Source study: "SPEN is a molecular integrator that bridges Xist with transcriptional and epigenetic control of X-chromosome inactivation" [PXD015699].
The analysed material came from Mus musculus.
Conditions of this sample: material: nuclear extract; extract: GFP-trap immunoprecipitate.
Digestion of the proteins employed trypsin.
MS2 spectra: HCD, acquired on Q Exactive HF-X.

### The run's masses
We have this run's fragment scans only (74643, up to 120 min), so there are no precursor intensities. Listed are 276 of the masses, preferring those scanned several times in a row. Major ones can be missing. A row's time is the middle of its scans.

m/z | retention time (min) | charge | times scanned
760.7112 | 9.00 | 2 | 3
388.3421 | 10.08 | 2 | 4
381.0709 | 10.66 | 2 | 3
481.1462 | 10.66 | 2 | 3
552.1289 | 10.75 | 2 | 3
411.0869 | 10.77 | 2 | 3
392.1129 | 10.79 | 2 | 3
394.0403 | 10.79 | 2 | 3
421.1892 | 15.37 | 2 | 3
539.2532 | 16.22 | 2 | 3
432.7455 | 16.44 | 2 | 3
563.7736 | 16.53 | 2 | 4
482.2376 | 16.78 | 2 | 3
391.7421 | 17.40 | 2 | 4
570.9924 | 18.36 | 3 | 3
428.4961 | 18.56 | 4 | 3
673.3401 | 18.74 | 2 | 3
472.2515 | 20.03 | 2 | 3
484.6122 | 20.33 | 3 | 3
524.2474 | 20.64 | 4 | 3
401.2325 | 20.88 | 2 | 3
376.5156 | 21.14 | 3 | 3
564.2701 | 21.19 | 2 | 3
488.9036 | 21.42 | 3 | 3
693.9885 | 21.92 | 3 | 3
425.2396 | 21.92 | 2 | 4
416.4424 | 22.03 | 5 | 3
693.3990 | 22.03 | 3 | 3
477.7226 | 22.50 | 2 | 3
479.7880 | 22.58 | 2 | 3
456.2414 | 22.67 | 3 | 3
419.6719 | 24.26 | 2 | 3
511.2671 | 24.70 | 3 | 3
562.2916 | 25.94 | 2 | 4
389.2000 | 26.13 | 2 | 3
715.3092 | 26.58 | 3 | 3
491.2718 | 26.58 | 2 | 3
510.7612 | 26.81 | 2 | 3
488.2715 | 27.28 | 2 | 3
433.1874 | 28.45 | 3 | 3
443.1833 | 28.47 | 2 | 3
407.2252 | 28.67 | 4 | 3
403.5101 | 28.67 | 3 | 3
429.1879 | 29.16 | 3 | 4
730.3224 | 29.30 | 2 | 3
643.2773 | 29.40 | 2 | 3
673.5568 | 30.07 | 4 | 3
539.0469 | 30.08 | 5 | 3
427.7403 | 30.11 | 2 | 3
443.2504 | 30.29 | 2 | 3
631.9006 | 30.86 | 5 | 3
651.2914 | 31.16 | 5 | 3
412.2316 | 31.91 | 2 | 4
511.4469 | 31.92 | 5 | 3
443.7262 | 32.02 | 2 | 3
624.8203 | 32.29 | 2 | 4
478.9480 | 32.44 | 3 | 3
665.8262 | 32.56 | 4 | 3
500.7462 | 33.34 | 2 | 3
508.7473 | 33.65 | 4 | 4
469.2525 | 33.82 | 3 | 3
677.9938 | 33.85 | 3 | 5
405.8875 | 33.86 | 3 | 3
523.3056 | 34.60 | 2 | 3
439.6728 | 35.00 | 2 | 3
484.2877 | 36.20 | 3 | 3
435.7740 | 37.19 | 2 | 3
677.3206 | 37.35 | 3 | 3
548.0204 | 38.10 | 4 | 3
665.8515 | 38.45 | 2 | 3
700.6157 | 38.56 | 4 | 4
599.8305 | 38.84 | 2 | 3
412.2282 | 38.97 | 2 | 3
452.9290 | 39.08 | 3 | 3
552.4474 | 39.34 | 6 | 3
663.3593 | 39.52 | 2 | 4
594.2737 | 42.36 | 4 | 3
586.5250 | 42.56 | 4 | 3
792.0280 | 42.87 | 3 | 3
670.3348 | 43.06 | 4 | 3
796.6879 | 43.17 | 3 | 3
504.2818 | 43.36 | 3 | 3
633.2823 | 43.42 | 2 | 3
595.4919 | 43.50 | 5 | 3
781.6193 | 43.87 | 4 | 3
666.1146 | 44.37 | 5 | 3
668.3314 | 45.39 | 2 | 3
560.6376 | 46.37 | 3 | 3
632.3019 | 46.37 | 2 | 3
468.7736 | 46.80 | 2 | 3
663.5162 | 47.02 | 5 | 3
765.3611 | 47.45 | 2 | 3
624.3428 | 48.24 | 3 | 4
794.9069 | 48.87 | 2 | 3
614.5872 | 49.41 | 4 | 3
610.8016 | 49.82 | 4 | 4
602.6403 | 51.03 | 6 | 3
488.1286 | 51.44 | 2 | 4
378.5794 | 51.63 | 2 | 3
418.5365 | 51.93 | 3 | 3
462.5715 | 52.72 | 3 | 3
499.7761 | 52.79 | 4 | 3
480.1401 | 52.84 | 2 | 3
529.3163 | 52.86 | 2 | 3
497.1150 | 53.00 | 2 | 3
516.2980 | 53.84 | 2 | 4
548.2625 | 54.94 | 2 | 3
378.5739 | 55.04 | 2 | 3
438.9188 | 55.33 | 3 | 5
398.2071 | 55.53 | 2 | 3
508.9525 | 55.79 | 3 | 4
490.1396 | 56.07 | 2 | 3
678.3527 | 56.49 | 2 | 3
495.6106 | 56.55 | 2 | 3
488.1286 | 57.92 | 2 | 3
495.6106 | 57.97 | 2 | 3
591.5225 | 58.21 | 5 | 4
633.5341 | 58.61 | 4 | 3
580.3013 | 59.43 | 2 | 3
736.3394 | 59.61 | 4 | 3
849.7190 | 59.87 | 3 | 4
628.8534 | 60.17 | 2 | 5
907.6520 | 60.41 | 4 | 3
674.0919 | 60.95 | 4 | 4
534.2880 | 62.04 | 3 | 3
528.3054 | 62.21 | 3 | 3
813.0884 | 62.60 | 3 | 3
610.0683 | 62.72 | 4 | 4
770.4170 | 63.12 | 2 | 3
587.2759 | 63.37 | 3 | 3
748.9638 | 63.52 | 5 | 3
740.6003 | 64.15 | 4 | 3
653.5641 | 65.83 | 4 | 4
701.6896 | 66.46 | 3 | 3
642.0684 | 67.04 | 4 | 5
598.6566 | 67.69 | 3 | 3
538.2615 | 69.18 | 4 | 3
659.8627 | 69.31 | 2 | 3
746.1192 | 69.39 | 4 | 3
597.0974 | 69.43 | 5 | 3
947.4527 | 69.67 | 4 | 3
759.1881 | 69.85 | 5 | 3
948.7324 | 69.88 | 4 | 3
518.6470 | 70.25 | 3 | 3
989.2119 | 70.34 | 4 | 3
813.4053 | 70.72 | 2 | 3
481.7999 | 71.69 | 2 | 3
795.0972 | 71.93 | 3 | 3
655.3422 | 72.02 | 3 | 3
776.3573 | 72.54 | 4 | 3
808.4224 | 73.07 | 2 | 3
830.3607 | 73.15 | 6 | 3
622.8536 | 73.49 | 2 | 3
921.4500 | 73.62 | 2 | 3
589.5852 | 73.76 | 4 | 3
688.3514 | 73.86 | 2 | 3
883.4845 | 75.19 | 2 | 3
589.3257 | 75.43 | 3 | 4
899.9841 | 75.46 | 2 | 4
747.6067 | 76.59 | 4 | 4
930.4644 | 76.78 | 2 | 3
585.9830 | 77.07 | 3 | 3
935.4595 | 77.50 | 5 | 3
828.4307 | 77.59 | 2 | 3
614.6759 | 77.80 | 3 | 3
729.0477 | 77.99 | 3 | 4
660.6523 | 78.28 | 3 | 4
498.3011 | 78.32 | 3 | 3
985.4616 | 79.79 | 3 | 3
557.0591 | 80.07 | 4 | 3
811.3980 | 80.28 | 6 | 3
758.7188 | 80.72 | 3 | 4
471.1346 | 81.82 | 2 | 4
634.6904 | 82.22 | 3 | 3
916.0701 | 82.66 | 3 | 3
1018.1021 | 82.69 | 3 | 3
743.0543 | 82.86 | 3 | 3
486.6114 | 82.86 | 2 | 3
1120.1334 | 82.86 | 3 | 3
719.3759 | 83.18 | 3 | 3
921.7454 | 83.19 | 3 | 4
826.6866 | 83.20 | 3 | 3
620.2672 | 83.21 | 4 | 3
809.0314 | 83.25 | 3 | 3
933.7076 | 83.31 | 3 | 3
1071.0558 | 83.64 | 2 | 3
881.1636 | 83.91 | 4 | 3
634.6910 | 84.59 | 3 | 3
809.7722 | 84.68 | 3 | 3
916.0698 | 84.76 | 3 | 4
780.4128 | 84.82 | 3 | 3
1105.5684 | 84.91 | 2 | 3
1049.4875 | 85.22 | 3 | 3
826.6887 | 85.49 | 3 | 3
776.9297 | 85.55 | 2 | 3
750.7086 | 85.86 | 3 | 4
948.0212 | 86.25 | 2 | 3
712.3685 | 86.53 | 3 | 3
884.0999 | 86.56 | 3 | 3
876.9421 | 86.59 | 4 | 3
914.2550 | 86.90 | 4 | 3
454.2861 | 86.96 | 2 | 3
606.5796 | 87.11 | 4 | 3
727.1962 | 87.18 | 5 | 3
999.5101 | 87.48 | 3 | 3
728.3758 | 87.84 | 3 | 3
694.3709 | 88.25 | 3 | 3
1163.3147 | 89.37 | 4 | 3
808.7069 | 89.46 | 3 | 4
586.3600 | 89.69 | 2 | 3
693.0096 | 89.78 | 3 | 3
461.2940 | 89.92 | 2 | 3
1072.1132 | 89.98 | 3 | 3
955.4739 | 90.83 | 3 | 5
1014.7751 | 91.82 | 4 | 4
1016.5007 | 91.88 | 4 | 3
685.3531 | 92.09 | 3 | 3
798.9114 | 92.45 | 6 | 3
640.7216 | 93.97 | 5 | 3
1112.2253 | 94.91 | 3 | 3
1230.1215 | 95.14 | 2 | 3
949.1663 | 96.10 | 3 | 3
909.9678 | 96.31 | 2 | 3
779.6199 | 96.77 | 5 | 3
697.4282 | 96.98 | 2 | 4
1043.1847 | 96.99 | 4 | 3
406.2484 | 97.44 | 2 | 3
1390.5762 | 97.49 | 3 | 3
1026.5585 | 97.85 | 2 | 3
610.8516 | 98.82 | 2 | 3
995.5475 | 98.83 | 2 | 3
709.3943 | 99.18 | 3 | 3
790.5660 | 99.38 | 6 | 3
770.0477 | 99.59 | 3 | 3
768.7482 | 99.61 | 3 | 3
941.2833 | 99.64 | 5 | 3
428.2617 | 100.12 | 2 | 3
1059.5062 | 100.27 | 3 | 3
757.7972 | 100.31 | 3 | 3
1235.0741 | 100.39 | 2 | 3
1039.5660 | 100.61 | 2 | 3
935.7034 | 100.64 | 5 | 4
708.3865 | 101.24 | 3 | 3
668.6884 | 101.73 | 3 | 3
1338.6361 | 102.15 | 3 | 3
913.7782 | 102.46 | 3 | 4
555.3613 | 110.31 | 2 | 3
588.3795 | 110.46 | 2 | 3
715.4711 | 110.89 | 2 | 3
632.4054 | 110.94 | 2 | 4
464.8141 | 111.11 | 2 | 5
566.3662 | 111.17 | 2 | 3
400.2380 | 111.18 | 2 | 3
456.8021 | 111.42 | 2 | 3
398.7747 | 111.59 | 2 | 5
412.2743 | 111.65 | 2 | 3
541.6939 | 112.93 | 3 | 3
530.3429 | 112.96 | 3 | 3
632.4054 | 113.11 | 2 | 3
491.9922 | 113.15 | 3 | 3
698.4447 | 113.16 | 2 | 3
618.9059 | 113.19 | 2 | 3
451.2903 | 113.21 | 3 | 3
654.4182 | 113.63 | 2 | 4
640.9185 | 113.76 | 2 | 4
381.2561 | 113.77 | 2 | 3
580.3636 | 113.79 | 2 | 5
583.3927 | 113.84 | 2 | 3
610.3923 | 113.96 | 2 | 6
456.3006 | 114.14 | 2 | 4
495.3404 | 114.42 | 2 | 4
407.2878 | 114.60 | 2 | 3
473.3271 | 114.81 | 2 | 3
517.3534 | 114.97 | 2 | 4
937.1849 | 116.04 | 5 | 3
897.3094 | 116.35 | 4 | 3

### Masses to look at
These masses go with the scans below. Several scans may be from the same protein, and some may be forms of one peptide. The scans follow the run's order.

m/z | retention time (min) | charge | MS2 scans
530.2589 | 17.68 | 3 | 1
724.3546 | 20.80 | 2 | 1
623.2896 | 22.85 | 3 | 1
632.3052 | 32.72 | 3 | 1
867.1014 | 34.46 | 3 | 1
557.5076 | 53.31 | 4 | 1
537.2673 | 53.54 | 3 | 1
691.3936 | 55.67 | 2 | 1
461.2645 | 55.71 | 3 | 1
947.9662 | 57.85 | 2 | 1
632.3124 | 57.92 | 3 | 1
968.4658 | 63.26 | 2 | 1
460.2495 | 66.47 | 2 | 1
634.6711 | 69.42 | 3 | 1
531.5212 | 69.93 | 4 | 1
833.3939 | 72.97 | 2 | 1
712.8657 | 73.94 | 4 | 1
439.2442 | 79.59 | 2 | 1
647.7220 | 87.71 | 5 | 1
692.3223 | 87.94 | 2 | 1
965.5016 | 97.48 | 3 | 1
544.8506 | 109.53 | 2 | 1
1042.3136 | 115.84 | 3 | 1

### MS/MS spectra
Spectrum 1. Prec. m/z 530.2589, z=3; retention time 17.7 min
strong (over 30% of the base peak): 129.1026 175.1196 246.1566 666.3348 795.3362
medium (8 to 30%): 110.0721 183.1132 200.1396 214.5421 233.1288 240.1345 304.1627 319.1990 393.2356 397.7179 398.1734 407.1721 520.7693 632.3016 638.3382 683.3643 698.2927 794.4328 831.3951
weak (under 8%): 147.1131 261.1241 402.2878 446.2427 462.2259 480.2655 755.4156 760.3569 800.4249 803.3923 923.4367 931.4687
Suggested sequence: RVHSGEKPYQCER (very strong, 99%)
Peak identities:
- 795.3362: y6
- 666.3348: b6
- 175.1196: y1
- 794.4328: b7
- 698.2927: y5
- 398.1734: y6++
- 233.1288: internal PY-CO
- 638.3382: a6
- 304.1627: y2
- 397.7179: b7++
- 393.2356: b3
- 110.0721: immonium H
- 407.1721: y3
- 446.2427: b8++
- 261.1241: internal PY
- 462.2259: y7++
- 480.2655: b4
- 923.4367: y7

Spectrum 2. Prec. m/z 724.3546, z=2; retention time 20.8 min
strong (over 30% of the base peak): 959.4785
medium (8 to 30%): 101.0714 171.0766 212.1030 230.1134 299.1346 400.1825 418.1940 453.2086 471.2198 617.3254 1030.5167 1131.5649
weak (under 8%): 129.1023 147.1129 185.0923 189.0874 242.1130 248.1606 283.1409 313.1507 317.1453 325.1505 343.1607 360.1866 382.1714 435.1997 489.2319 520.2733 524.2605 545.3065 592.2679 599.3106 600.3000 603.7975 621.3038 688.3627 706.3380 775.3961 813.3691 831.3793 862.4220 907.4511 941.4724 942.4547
Suggested sequence: STQTAPSSAPSTGQK (very strong, 99%)
Peak identities:
- 959.4785: y10
- 617.3254: y6
- 471.2198: b5-H2O
- 400.1825: b4-H2O
- 212.1030: internal TQ-H2O
- 230.1134: internal TQ
- 101.0714: immonium Q
- 1030.5167: y11
- 418.1940: b4
- 171.0766: b2-H2O
- 1131.5649: y12
- 299.1346: b3-H2O
- 343.1607: internal APSS
- 688.3627: y7
- 317.1453: b3
- 489.2319: b5
- 775.3961: y8
- 189.0874: b2
- 129.1023: y1-H2O
- 862.4220: y9
- 941.4724: y10-H2O
- 185.0923: internal PS
- 147.1129: y1
- 942.4547: y10-NH3
- 621.3038: y13-H2O++
- 599.3106: y6-H2O
- 813.3691: b9-H2O
- 600.3000: y6-NH3
- 831.3793: b9
- 520.2733: y5

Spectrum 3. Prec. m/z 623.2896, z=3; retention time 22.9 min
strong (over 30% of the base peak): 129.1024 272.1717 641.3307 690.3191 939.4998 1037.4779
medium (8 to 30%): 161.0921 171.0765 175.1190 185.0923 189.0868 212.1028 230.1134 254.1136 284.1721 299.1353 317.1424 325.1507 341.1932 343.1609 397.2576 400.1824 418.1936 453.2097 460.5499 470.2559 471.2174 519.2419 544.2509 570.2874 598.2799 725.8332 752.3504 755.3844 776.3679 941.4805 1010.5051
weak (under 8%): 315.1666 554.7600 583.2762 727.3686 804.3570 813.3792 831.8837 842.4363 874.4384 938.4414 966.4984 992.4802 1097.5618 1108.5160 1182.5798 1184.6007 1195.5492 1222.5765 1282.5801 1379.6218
Against scan 2, this peptide measures about 420.15 Da heavier. The peaks in common include scan 2's b2, b3 and b4. Moved by the same mass: that scan's y6 to 1037.4779 (y9 here), y7 to 1108.5160 (y10 here), y8 to 1195.5492 (y11 here), y9 to 1282.5801 (y12 here), y10 to 1379.6218 (y13 here).
Suggested sequence: STQTAPSSAPSTGQKS[Phospho]PR (very strong, 99%)
Peak identities:
- 272.1717: y2
- 690.3191: y13++
- 641.3307: y13-H3PO4++
- 939.4998: y9-H3PO4
- 1037.4779: y9
- 171.0765: b2-H2O
- 343.1609: internal APSS
- 212.1028: internal TQ-H2O
- 230.1134: internal TQ
- 471.2174: b5-H2O
- 175.1190: y1
- 400.1824: b4-H2O
- 185.0923: internal PS
- 299.1353: b3-H2O
- 519.2419: y9++
- 161.0921: a2
- 418.1936: b4
- 341.1932: y3-H3PO4
- 189.0868: b2
- 725.8332: y14++
- 470.2559: y9-H3PO4++
- 776.3679: y15++
- 598.2799: y11++
- 752.3504: y6
- 317.1424: b3
- 554.7600: y10++
- 727.3686: y15-H3PO4++
- 1108.5160: y10
- 813.3792: b9-H2O
- 1184.6007: y12-H3PO4
- 831.8837: y16-NH3++
- 1282.5801: y12
- 1097.5618: y11-H3PO4
- 1195.5492: y11
- 1379.6218: y13

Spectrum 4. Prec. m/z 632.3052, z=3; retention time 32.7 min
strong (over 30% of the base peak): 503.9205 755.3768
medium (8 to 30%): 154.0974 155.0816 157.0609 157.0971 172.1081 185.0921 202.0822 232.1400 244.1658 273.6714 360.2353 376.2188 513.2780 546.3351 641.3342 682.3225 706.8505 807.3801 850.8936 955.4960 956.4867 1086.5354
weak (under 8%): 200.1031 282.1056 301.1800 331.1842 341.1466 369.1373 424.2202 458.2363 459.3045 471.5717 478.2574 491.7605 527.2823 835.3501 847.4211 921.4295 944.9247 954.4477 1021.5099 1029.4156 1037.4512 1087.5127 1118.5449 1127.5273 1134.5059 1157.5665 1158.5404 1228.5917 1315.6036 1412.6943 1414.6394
Suggested sequence: SNPSPPSAAMGSAVQHSAAK (very strong, 99%)
Peak identities:
- 755.3768: y16++
- 202.0822: b2
- 706.8505: y15++
- 955.4960: y10
- 513.2780: y5
- 641.3342: y6
- 376.2188: y4
- 1086.5354: y11
- 424.2202: internal PPSAA
- 282.1056: b3-NH3
- 1412.6943: y15
- 847.4211: y18++
- 1157.5665: y12
- 369.1373: b4-NH3

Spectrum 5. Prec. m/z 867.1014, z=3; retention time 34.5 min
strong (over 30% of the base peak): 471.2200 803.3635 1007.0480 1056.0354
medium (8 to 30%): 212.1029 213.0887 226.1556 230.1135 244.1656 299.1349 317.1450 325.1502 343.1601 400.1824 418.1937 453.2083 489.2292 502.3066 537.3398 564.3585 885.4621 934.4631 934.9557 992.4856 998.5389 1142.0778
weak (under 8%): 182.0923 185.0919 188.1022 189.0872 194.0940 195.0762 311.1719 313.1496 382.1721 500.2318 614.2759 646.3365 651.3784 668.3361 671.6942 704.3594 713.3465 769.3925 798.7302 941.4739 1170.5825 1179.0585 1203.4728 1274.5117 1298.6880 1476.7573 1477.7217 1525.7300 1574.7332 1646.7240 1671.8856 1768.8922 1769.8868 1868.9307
Relative to scan 3, this peptide measures about 731.44 Da heavier. Shared peaks include that scan's b2, b3 and b4. Moved by the same mass, divided by the ion's charge: that scan's y9 to 1768.8922 (y16 here), y13++ to 1056.0354 (y20++ here), y15++ to 1142.0778 (y22++ here).
Suggested sequence: STQTAPSSAPSTGQKS[Phospho]PRVNPPVPK (strong, 90%)
Peak identities:
- 1056.0354: y20++
- 1007.0480: y20-H3PO4++
- 471.2200: b5-H2O
- 244.1656: y2
- 400.1824: b4-H2O
- 537.3398: y5
- 418.1937: b4
- 212.1029: internal NP
- 230.1135: internal TQ
- 299.1349: b3-H2O
- 489.2292: b5
- 343.1601: internal APSS
- 317.1450: b3
- 1142.0778: y22++
- 502.3066: y9++
- 226.1556: y2-H2O
- 189.0872: b2
- 311.1719: internal VNP
- 185.0919: internal PS
- 651.3784: y6
- 1769.8868: y16 13C
- 1298.6880: y11
- 1768.8922: y16

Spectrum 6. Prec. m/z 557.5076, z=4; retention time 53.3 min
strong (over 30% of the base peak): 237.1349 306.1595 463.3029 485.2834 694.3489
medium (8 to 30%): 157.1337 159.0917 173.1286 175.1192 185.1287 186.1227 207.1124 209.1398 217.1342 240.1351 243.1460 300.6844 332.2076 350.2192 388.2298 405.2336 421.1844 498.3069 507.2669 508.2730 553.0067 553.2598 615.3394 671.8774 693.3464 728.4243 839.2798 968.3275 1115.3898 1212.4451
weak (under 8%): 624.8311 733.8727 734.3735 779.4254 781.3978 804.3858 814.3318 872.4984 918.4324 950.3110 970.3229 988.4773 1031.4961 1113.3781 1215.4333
Suggested sequence: HVLIHTGEKPFECD[Dehydrated]VCDM[Oxidation]R (weak, 40%) / HVLIHTGEKPFECDVCD[Dehydrated]M[Oxidation]R (weak, 40%)
The fragments leave the site open.
Peak identities for the first candidate:
- 237.1349: b2
- 463.3029: b4
- 209.1398: a2
- 1212.4451: y10
- 175.1192: y1
- 350.2192: b3
- 839.2798: y7
- 300.6844: b5++
- 332.2076: b3-H2O
- 968.3275: y8
- 553.0067: prec-H2O++++
- 553.2598: prec-H2O++++ 13C
- 1115.3898: y9
- 814.3318: y14++
- 950.3110: y8-H2O

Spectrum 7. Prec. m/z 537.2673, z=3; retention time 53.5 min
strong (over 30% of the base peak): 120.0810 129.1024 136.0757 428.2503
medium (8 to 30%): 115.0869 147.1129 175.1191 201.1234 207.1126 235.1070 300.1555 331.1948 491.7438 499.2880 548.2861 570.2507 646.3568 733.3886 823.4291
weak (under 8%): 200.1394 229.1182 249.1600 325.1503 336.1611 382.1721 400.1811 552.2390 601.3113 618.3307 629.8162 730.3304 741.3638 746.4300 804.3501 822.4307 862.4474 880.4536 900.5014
Suggested sequence: AAPGSGTSTFSFAPPSK (strong, 90%)
Peak identities:
- 120.0810: immonium F
- 428.2503: y4
- 129.1024: y1-H2O
- 499.2880: y5
- 733.3886: y7
- 207.1126: internal FS-CO
- 147.1129: y1
- 115.0869: a2
- 331.1948: y3
- 646.3568: y6
- 235.1070: internal FS
- 400.1811: internal PGSGT
- 862.4474: y8-H2O
- 880.4536: y8
- 730.3304: b9

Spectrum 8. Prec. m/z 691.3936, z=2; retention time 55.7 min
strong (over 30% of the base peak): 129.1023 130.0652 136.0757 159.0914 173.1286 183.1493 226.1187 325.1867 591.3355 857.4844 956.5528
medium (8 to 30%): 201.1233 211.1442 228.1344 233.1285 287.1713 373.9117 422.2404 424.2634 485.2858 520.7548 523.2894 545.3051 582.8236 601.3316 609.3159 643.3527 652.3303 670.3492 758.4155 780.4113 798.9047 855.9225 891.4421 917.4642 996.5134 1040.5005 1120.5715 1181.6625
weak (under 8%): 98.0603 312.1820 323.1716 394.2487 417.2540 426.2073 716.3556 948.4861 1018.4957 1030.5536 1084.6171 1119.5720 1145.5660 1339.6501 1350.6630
Suggested sequence: TVPQVVNVQELR (very strong, 99%)
Peak identities:
- 591.3355: y10++
- 173.1286: a2
- 325.1867: internal VPQ
- 956.5528: y8
- 857.4844: y7
- 758.4155: y6
- 201.1233: b2
- 1181.6625: y10
- 582.8236: y10-NH3++
- 545.3051: y4
- 1084.6171: y9

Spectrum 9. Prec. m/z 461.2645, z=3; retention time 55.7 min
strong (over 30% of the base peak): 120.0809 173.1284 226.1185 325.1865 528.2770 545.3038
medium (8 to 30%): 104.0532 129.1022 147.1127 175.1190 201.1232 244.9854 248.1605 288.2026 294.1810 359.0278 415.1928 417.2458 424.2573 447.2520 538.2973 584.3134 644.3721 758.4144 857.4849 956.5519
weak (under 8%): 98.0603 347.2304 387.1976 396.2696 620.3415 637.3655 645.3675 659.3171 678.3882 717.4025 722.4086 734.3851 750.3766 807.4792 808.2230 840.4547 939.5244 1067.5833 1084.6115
The same neutral mass as scan 8, at another charge and at about the same time. Recurring here: that scan's b2, y4, y6, y7, y8 and y9.
Suggested sequence: TVPQVVNVQELR (very strong, 99%)
Peak identities:
- 173.1284: a2
- 226.1185: internal PQ
- 325.1865: internal VPQ
- 545.3038: y4
- 528.2770: y4-NH3
- 201.1232: b2
- 175.1190: y1
- 417.2458: y3
- 288.2026: y2
- 758.4144: y6
- 956.5519: y8
- 538.2973: internal PQVVN
- 857.4849: y7
- 424.2573: internal VPQV
- 644.3721: y5
- 637.3655: internal PQVVNV
- 1084.6115: y9
- 1067.5833: y9-NH3
- 840.4547: y7-NH3
- 939.5244: y8-NH3

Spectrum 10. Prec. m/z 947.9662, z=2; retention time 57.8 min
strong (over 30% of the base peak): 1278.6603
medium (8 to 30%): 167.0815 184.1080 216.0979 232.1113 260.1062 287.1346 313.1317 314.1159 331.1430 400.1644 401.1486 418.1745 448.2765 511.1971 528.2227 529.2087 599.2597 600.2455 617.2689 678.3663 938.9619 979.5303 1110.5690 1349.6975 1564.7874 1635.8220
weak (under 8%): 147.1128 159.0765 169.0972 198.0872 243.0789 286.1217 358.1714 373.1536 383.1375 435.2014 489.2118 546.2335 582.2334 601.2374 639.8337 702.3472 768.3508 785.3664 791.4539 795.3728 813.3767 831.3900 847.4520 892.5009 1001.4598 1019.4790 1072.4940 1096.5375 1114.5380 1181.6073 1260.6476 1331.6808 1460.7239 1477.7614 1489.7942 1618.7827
Suggested sequence: QMASQAPAMSTLTESTLK (very strong, 99%)
Peak identities:
- 1278.6603: y12
- 1349.6975: y13
- 600.2455: b6-NH3
- 331.1430: b3
- 314.1159: b3-NH3
- 260.1062: b2
- 938.9619: prec-H2O++
- 599.2597: b6-H2O
- 232.1113: a2
- 979.5303: y9
- 216.0979: internal SQ
- 528.2227: b5-H2O
- 400.1644: b4-H2O
- 287.1346: internal ASQ
- 401.1486: b4-NH3
- 678.3663: y6
- 1564.7874: y15
- 418.1745: b4
- 529.2087: b5-NH3
- 617.2689: b6
- 1110.5690: y10
- 1635.8220: y16
- 313.1317: b3-H2O
- 448.2765: y4
- 358.1714: internal ASQA
- 639.8337: y12++
- 546.2335: b5
- 243.0789: b2-NH3
- 1181.6073: y11
- 198.0872: internal SQ-H2O
- 892.5009: y8
- 1260.6476: y12-H2O
- 791.4539: y7
- 1477.7614: y14
- 169.0972: internal AP
- 147.1128: y1
- 1460.7239: y14-NH3
- 159.0765: internal AS
- 1331.6808: y13-H2O
- 785.3664: b8

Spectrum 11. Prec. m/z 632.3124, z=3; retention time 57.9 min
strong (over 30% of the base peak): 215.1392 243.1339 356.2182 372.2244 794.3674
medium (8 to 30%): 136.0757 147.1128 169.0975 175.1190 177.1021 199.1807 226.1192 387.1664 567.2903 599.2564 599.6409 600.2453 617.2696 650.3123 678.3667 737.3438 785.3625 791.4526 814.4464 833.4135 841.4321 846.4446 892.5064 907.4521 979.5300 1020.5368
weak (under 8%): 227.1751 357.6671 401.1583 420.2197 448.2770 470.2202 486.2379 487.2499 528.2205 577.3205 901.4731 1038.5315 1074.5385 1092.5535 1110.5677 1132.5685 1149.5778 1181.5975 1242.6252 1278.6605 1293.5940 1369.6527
The same neutral mass as scan 10, at another charge and at about the same time. Shared peaks include scan 10's y4, y6, y7, y8, y9, y10, y11 and y12.
Suggested sequence: QMASQAPAMSTLTESTLK (very strong, 99%)
Peak identities:
- 678.3667: y6
- 617.2696: b6
- 791.4526: y7
- 979.5300: y9
- 600.2453: b6-NH3
- 785.3625: b8
- 147.1128: y1
- 387.1664: internal PAMS
- 599.2564: b6-H2O
- 892.5064: y8
- 448.2770: y4
- 577.3205: y5
- 1110.5677: y10
- 528.2205: b5-H2O
- 1181.5975: y11
- 1278.6605: y12
- 1092.5535: y10-H2O
Looks chimeric with: IELLGSYDPQK (2+), giving b2 243.1339, b3 356.2182, y3 372.2244, y4 487.2499, y5 650.3123, y6 737.3438, y7 794.3674, y8 907.4521, y9 1020.5368, y10 1149.5778

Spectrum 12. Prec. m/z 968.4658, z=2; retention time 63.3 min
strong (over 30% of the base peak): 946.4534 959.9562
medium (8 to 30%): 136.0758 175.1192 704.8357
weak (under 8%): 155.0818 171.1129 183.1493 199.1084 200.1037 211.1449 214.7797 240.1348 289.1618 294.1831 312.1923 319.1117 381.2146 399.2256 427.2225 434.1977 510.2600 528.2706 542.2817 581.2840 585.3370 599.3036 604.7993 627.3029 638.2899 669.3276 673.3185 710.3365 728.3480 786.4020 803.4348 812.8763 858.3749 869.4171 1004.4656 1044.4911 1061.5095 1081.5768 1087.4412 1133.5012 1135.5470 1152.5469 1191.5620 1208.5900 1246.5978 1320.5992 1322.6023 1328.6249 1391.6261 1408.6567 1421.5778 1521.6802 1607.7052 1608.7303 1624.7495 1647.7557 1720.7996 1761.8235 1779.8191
Suggested sequence: TPLSEAEFEEIMNRNR (very strong, 99%)
Peak identities:
- 959.9562: prec-NH3++
- 175.1192: y1
- 704.8357: y11++
- 869.4171: y14++
- 1607.7052: y13-NH3
- 728.3480: b7
- 803.4348: y6
- 1191.5620: y9-NH3
- 199.1084: b2
- 812.8763: y13++
- 1320.5992: y10-NH3
- 604.7993: y9++
- 1044.4911: y8-NH3
- 171.1129: a2
- 1391.6261: y11-NH3
- 673.3185: y5-NH3
- 312.1923: b3
- 289.1618: y2
- 542.2817: y4-NH3
- 528.2706: b5
- 510.2600: b5-H2O
- 1004.4656: b9
- 1208.5900: y9
- 599.3036: b6
- 183.1493: internal PL-CO
- 399.2256: b4
- 581.2840: b6-H2O
- 1408.6567: y11
- 381.2146: b4-H2O
- 1761.8235: b15
- 786.4020: y6-NH3
- 1133.5012: b10
- 1061.5095: y8
- 294.1831: b3-H2O
- 427.2225: internal PLSE
- 710.3365: b7-H2O
- 1246.5978: b11
- 211.1449: internal PL
- 669.3276: y10++
- 627.3029: internal PLSEAE
- 1647.7557: b14
- 1624.7495: y13
- 1720.7996: y14-NH3

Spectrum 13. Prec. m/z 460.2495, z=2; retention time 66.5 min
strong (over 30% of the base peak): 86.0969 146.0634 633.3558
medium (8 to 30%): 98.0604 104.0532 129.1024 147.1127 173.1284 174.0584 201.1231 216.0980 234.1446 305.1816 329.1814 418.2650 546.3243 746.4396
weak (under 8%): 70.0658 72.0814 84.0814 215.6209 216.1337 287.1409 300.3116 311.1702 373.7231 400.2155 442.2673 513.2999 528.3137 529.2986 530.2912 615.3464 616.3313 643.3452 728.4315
Suggested sequence: [Acetyl]-MLSQIASK (very strong, 99%)
Peak identities:
- 86.0969: immonium L/I
- 633.3558: y6
- 146.0634: a1
- 104.0532: immonium M
- 174.0584: b1
- 746.4396: y7
- 305.1816: y3
- 234.1446: y2
- 329.1814: internal LSQ
- 418.2650: y4
- 129.1024: y1-H2O
- 216.0980: internal SQ
- 546.3243: y5
- 147.1127: y1
- 201.1231: y4-NH3++
- 287.1409: b2
- 529.2986: y5-NH3
- 84.0814: immonium K-NH3
- 400.2155: internal SQIA
- 311.1702: internal LSQ-H2O
- 216.1337: y2-H2O
- 615.3464: y6-H2O
- 728.4315: y7-H2O
- 373.7231: y7++
- 528.3137: y5-H2O
- 616.3313: y6-NH3
- 442.2673: internal LSQI

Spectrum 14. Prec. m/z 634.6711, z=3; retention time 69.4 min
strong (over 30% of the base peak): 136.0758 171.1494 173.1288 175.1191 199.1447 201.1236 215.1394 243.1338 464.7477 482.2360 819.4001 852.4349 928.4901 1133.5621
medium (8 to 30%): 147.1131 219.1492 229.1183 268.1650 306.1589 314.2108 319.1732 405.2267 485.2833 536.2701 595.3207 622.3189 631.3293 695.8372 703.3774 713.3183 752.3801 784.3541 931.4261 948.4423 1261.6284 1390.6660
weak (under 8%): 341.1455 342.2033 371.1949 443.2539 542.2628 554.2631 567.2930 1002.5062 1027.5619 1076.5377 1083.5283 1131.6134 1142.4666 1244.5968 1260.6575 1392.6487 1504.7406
Suggested sequence: VVSLLEQGKEPWMVMR (very strong, 99%)
Peak identities:
- 171.1494: a2
- 819.4001: y6
- 852.4349: y14++
- 201.1236: internal SL
- 173.1288: internal SL-CO
- 175.1191: y1
- 199.1447: b2
- 1133.5621: y9
- 948.4423: y7
- 752.3801: y12++
- 1261.6284: y10
- 931.4261: y7-NH3
- 314.2108: internal SLL
- 536.2701: y4
- 622.3189: y10-H2O++
- 1390.6660: y11
- 695.8372: y11++
- 268.1650: b3-H2O
- 405.2267: y3
- 306.1589: y2
- 443.2539: internal SLLE
- 1076.5377: y8
- 567.2930: y9++
- 371.1949: internal LEQ
- 1244.5968: y10-NH3
Looks chimeric with: ELVPQDLWAAK (2+), giving y1 147.1131, b2 243.1338, b3 342.2033, y6 703.3774, y8 928.4901, y9 1027.5619

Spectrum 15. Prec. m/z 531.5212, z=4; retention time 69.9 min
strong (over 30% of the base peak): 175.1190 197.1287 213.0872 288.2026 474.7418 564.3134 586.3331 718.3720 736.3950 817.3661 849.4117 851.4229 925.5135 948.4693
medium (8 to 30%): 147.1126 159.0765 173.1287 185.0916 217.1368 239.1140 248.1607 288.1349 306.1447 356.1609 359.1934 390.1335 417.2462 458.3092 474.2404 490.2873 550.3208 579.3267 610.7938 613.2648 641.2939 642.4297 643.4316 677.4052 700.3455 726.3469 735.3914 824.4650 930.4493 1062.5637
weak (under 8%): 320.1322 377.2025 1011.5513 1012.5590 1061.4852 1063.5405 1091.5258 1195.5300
Suggested sequence: MLRTESDDLHTFLFEIR (very strong, 99%)
Peak identities:
- 288.2026: y2
- 564.3134: y4
- 925.5135: y7
- 175.1190: y1
- 824.4650: y6
- 417.2462: y3
- 217.1368: a2
- 579.3267: y9-H2O++
- 700.3455: b6-H2O
- 641.2939: b11-H2O++
- 1062.5637: y8
- 1061.4852: b9

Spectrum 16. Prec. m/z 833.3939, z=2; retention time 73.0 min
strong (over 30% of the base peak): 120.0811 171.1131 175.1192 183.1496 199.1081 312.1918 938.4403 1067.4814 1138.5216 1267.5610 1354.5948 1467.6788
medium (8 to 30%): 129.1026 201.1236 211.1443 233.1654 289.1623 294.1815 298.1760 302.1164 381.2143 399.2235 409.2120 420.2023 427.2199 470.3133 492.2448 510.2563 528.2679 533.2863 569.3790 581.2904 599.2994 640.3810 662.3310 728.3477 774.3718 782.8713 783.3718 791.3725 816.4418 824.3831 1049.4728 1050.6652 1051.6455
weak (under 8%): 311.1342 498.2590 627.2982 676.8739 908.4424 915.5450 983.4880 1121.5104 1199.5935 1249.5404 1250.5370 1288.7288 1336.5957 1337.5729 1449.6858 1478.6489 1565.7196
Against scan 12, the neutral mass is about 270.14 Da lighter. Shared peaks include that scan's b2, b3, b4, b5, b6, b7, y1 and y2. Moved by the same mass: scan 12's y6 to 533.2863 (y4 here), y8 to 791.3725 (y6 here), y9 to 938.4403 (y7 here), y11 to 1138.5216 (y9 here), y13 to 1354.5948 (y11 here).
Suggested sequence: TPLSEAEFEEIMNR (very strong, 99%)
Peak identities:
- 1354.5948: y11
- 199.1081: b2
- 1138.5216: y9
- 171.1131: a2
- 938.4403: y7
- 1067.4814: y8
- 312.1918: b3
- 183.1496: internal PL-CO
- 1267.5610: y10
- 120.0811: immonium F
- 175.1192: y1
- 1467.6788: y12
- 791.3725: y6
- 399.2235: b4
- 211.1443: internal PL
- 420.2023: y3
- 533.2863: y4
- 510.2563: b5-H2O
- 662.3310: y5
- 294.1815: b3-H2O
- 201.1236: internal LS
- 783.3718: y13++ 13C
- 381.2143: b4-H2O
- 298.1760: internal PLS
- 782.8713: y13++
- 599.2994: b6
- 289.1623: y2
- 528.2679: b5
- 427.2199: internal PLSE
- 581.2904: b6-H2O
- 728.3477: b7
- 1049.4728: y8-H2O
- 824.3831: prec-H2O++
- 1336.5957: y11-H2O
- 498.2590: internal PLSEA
- 627.2982: internal PLSEAE
- 1337.5729: y11-NH3
- 1250.5370: y10-NH3

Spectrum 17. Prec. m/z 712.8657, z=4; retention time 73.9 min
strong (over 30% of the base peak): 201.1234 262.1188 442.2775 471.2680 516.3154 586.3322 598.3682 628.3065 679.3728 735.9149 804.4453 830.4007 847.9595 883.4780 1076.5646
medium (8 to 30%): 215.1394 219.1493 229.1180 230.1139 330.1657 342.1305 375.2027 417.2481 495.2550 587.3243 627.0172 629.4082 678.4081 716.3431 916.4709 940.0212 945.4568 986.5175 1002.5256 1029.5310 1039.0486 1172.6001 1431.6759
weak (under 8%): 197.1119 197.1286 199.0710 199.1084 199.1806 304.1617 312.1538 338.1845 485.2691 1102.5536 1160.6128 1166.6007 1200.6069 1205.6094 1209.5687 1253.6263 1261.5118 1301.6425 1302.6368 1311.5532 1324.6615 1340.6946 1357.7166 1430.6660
Suggested sequence: TVTFKDVAVDLTQEEWQQMKPAQR (strong, 90%)
Peak identities:
- 471.2680: y4
- 201.1234: b2
- 830.4007: y13++
- 1076.5646: b10
- 916.4709: y23+++
- 986.5175: y8
- 1172.6001: y9
- 330.1657: internal DLT
- 312.1538: internal DLT-H2O
- 1324.6615: y22++
- 1200.6069: y20++
- 1302.6368: y10 13C
- 1301.6425: y10

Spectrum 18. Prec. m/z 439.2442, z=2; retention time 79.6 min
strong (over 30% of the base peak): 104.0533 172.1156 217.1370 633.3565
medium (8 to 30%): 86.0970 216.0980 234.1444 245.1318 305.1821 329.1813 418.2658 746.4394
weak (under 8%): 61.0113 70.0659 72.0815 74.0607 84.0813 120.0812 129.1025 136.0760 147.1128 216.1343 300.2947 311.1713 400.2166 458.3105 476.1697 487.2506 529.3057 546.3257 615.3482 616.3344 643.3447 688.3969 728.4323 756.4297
Relative to scan 13, this peptide measures about 42.01 Da lighter. Shared peaks include that scan's y1, y2, y3, y4, y5, y6 and y7. Moved by the same mass: scan 13's b2 to 245.1318.
Suggested sequence: MLSQIASK (very strong, 99%)
Peak identities:
- 217.1370: a2
- 104.0533: immonium M
- 633.3565: y6
- 86.0970: immonium L/I
- 216.0980: internal SQ
- 305.1821: y3
- 746.4394: y7
- 329.1813: internal LSQ
- 245.1318: b2
- 234.1444: y2
- 418.2658: y4
- 147.1128: y1
- 129.1025: y1-H2O
- 400.2166: internal SQIA
- 84.0813: immonium K-NH3
- 546.3257: y5
- 216.1343: y2-H2O
- 311.1713: internal LSQ-H2O
- 615.3482: y6-H2O
- 728.4323: y7-H2O
- 616.3344: y6-NH3

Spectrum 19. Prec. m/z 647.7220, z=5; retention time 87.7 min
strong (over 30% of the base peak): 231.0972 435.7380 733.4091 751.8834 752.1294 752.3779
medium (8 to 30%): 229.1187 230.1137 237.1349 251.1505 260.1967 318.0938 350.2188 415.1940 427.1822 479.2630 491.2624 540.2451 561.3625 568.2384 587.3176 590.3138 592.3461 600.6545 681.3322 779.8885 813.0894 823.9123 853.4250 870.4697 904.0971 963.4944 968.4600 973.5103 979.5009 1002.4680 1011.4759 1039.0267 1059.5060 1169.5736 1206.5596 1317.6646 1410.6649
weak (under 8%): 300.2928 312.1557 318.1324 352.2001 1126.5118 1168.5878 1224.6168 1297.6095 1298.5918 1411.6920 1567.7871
Suggested sequence: TESDDLHTFLFEIRETTESLHGDISTLK (strong, 90%)
Peak identities:
- 733.4091: y7
- 231.0972: b2
- 435.7380: y8++
- 813.0894: y21+++
- 318.0938: internal SDD
- 870.4697: y8
- 600.6545: y16+++
- 260.1967: y2
- 561.3625: y5
- 1126.5118: b19++
- 318.1324: b3
- 352.2001: internal LHT

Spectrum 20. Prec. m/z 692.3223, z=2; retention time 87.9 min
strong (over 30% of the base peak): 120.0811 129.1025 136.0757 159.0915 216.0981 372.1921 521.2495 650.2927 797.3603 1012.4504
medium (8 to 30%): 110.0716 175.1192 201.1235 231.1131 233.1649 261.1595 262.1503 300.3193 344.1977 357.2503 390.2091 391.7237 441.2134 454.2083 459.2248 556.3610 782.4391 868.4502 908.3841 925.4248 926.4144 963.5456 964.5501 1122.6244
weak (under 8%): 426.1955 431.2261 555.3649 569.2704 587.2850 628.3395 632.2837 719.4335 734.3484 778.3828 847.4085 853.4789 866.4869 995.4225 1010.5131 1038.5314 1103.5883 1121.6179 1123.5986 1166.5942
Suggested sequence: [Gln->pyro-Glu]-QFLSQFEMQSR (very strong, 99%)
Peak identities:
- 797.3603: y6
- 120.0811: immonium F
- 650.2927: y5
- 521.2495: y4
- 372.1921: b3
- 1012.4504: y8
- 216.0981: internal SQ
- 925.4248: y7
- 262.1503: y2
- 175.1192: y1
- 390.2091: y3
- 233.1649: internal FL-CO
- 201.1235: internal LS
- 459.2248: b4
- 231.1131: a2
- 908.3841: y7-NH3
- 261.1595: internal FL
- 441.2134: b4-H2O
- 344.1977: a3
- 454.2083: y7-H2O++
- 569.2704: b5-H2O
- 734.3484: b6
- 995.4225: y8-NH3
- 431.2261: a4
- 632.2837: y5-H2O
- 587.2850: b5

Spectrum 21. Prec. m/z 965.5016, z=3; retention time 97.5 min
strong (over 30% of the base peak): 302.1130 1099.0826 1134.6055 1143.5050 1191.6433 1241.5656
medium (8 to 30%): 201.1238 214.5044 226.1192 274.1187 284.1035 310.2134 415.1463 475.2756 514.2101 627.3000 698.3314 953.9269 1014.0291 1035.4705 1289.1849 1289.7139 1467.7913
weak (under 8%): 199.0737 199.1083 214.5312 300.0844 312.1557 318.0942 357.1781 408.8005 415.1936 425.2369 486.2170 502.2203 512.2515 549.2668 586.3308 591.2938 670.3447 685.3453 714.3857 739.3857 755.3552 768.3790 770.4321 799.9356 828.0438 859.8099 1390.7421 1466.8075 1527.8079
Suggested sequence: DSDPVLAGIGEEIAHFQKELEELKAR (strong, 90%)
Peak identities:
- 1099.0826: y19++
- 1134.6055: y20++
- 1014.0291: y17++
- 514.2101: b5
- 698.3314: b7
- 415.1463: b4
- 627.3000: b6
- 1289.1849: y23++
- 310.2134: internal PVL
- 1390.7421: y11
- 1527.8079: y12
- 755.3552: b8
- 859.8099: y23+++
- 312.1557: internal DPV
- 357.1781: internal GIGE
- 300.0844: b3-H2O
- 799.9356: y13++
- 486.2170: a5
- 318.0942: b3
- 425.2369: internal DPVL

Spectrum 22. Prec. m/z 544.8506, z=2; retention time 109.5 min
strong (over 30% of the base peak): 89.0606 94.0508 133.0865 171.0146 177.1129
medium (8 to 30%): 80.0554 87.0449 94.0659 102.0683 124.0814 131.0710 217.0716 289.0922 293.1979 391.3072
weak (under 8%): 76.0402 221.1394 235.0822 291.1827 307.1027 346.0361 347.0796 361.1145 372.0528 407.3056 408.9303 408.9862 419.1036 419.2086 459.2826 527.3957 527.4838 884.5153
Suggested sequence: no reliable match

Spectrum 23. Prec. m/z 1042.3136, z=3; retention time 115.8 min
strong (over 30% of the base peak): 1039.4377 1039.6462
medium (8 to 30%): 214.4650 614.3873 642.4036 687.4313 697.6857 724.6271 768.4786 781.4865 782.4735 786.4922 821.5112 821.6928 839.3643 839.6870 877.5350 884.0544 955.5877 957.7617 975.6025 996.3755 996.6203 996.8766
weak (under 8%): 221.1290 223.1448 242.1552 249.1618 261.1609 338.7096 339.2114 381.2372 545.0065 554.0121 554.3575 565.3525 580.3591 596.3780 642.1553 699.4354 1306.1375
Suggested sequence: no reliable match

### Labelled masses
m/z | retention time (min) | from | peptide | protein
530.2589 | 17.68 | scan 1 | RVHSGEKPYQCER | Znf740
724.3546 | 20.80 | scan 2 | STQTAPSSAPSTGQK | Nup214
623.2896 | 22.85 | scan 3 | STQTAPSSAPSTGQKS[Phospho]PR | Nup214
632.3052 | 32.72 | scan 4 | SNPSPPSAAMGSAVQHSAAK | Nup214
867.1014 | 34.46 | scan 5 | STQTAPSSAPSTGQKS[Phospho]PRVNPPVPK | Nup214
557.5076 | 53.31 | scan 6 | HVLIHTGEKPFECD[Dehydrated]VCDM[Oxidation]R (site uncertain) | Znf740
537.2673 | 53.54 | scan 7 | AAPGSGTSTFSFAPPSK | Nup214
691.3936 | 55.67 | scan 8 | TVPQVVNVQELR | Nup214
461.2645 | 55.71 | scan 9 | TVPQVVNVQELR | Nup214
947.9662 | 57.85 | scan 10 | QMASQAPAMSTLTESTLK | Nup214
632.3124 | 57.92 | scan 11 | QMASQAPAMSTLTESTLK | Nup214
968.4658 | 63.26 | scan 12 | TPLSEAEFEEIMNRNR | Cpsf6
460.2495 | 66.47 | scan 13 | [Acetyl]-MLSQIASK | Znf740
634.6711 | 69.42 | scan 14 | VVSLLEQGKEPWMVMR | Znf568
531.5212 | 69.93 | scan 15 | MLRTESDDLHTFLFEIR | Nup214
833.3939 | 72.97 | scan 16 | TPLSEAEFEEIMNR | Cpsf6
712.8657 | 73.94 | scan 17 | TVTFKDVAVDLTQEEWQQMKPAQR | Znf568
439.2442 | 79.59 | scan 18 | MLSQIASK | Znf740
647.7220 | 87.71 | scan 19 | TESDDLHTFLFEIRETTESLHGDISTLK | Nup214
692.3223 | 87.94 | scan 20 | [Gln->pyro-Glu]-QFLSQFEMQSR | Cpsf6
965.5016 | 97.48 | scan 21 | DSDPVLAGIGEEIAHFQKELEELKAR | Nup214
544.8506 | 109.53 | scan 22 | no label | -
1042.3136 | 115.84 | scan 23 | no label | -

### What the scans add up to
- Scans 1, 6, 13 and 18: 3 peptides of Zinc finger protein 740 (Znf740, Q6NZQ6). These scans cover residues 2-9, 106-124 and 136-148 of its 180 residues.
- Scans 2, 3, 4, 5, 7, 8, 9, 10, 11, 15, 19 and 21: 10 peptides of Nuclear pore complex protein Nup214 (Nup214, Q80U93). These scans cover residues 509-525, 645-669, 692-717, 733-763 and 1106-1155 of its 2085 residues.
- Scans 12, 16 and 20: 3 peptides of Cleavage and polyadenylation specificity factor subunit 6 (Cpsf6, Q6NVF9). These scans cover residues 162-172 and 407-422 of its 551 residues.
- Scans 14 and 17: 2 peptides of Zinc finger protein 568 (Znf568, E9PYI1). These scans cover residues 33-56 and 172-187 of its 671 residues.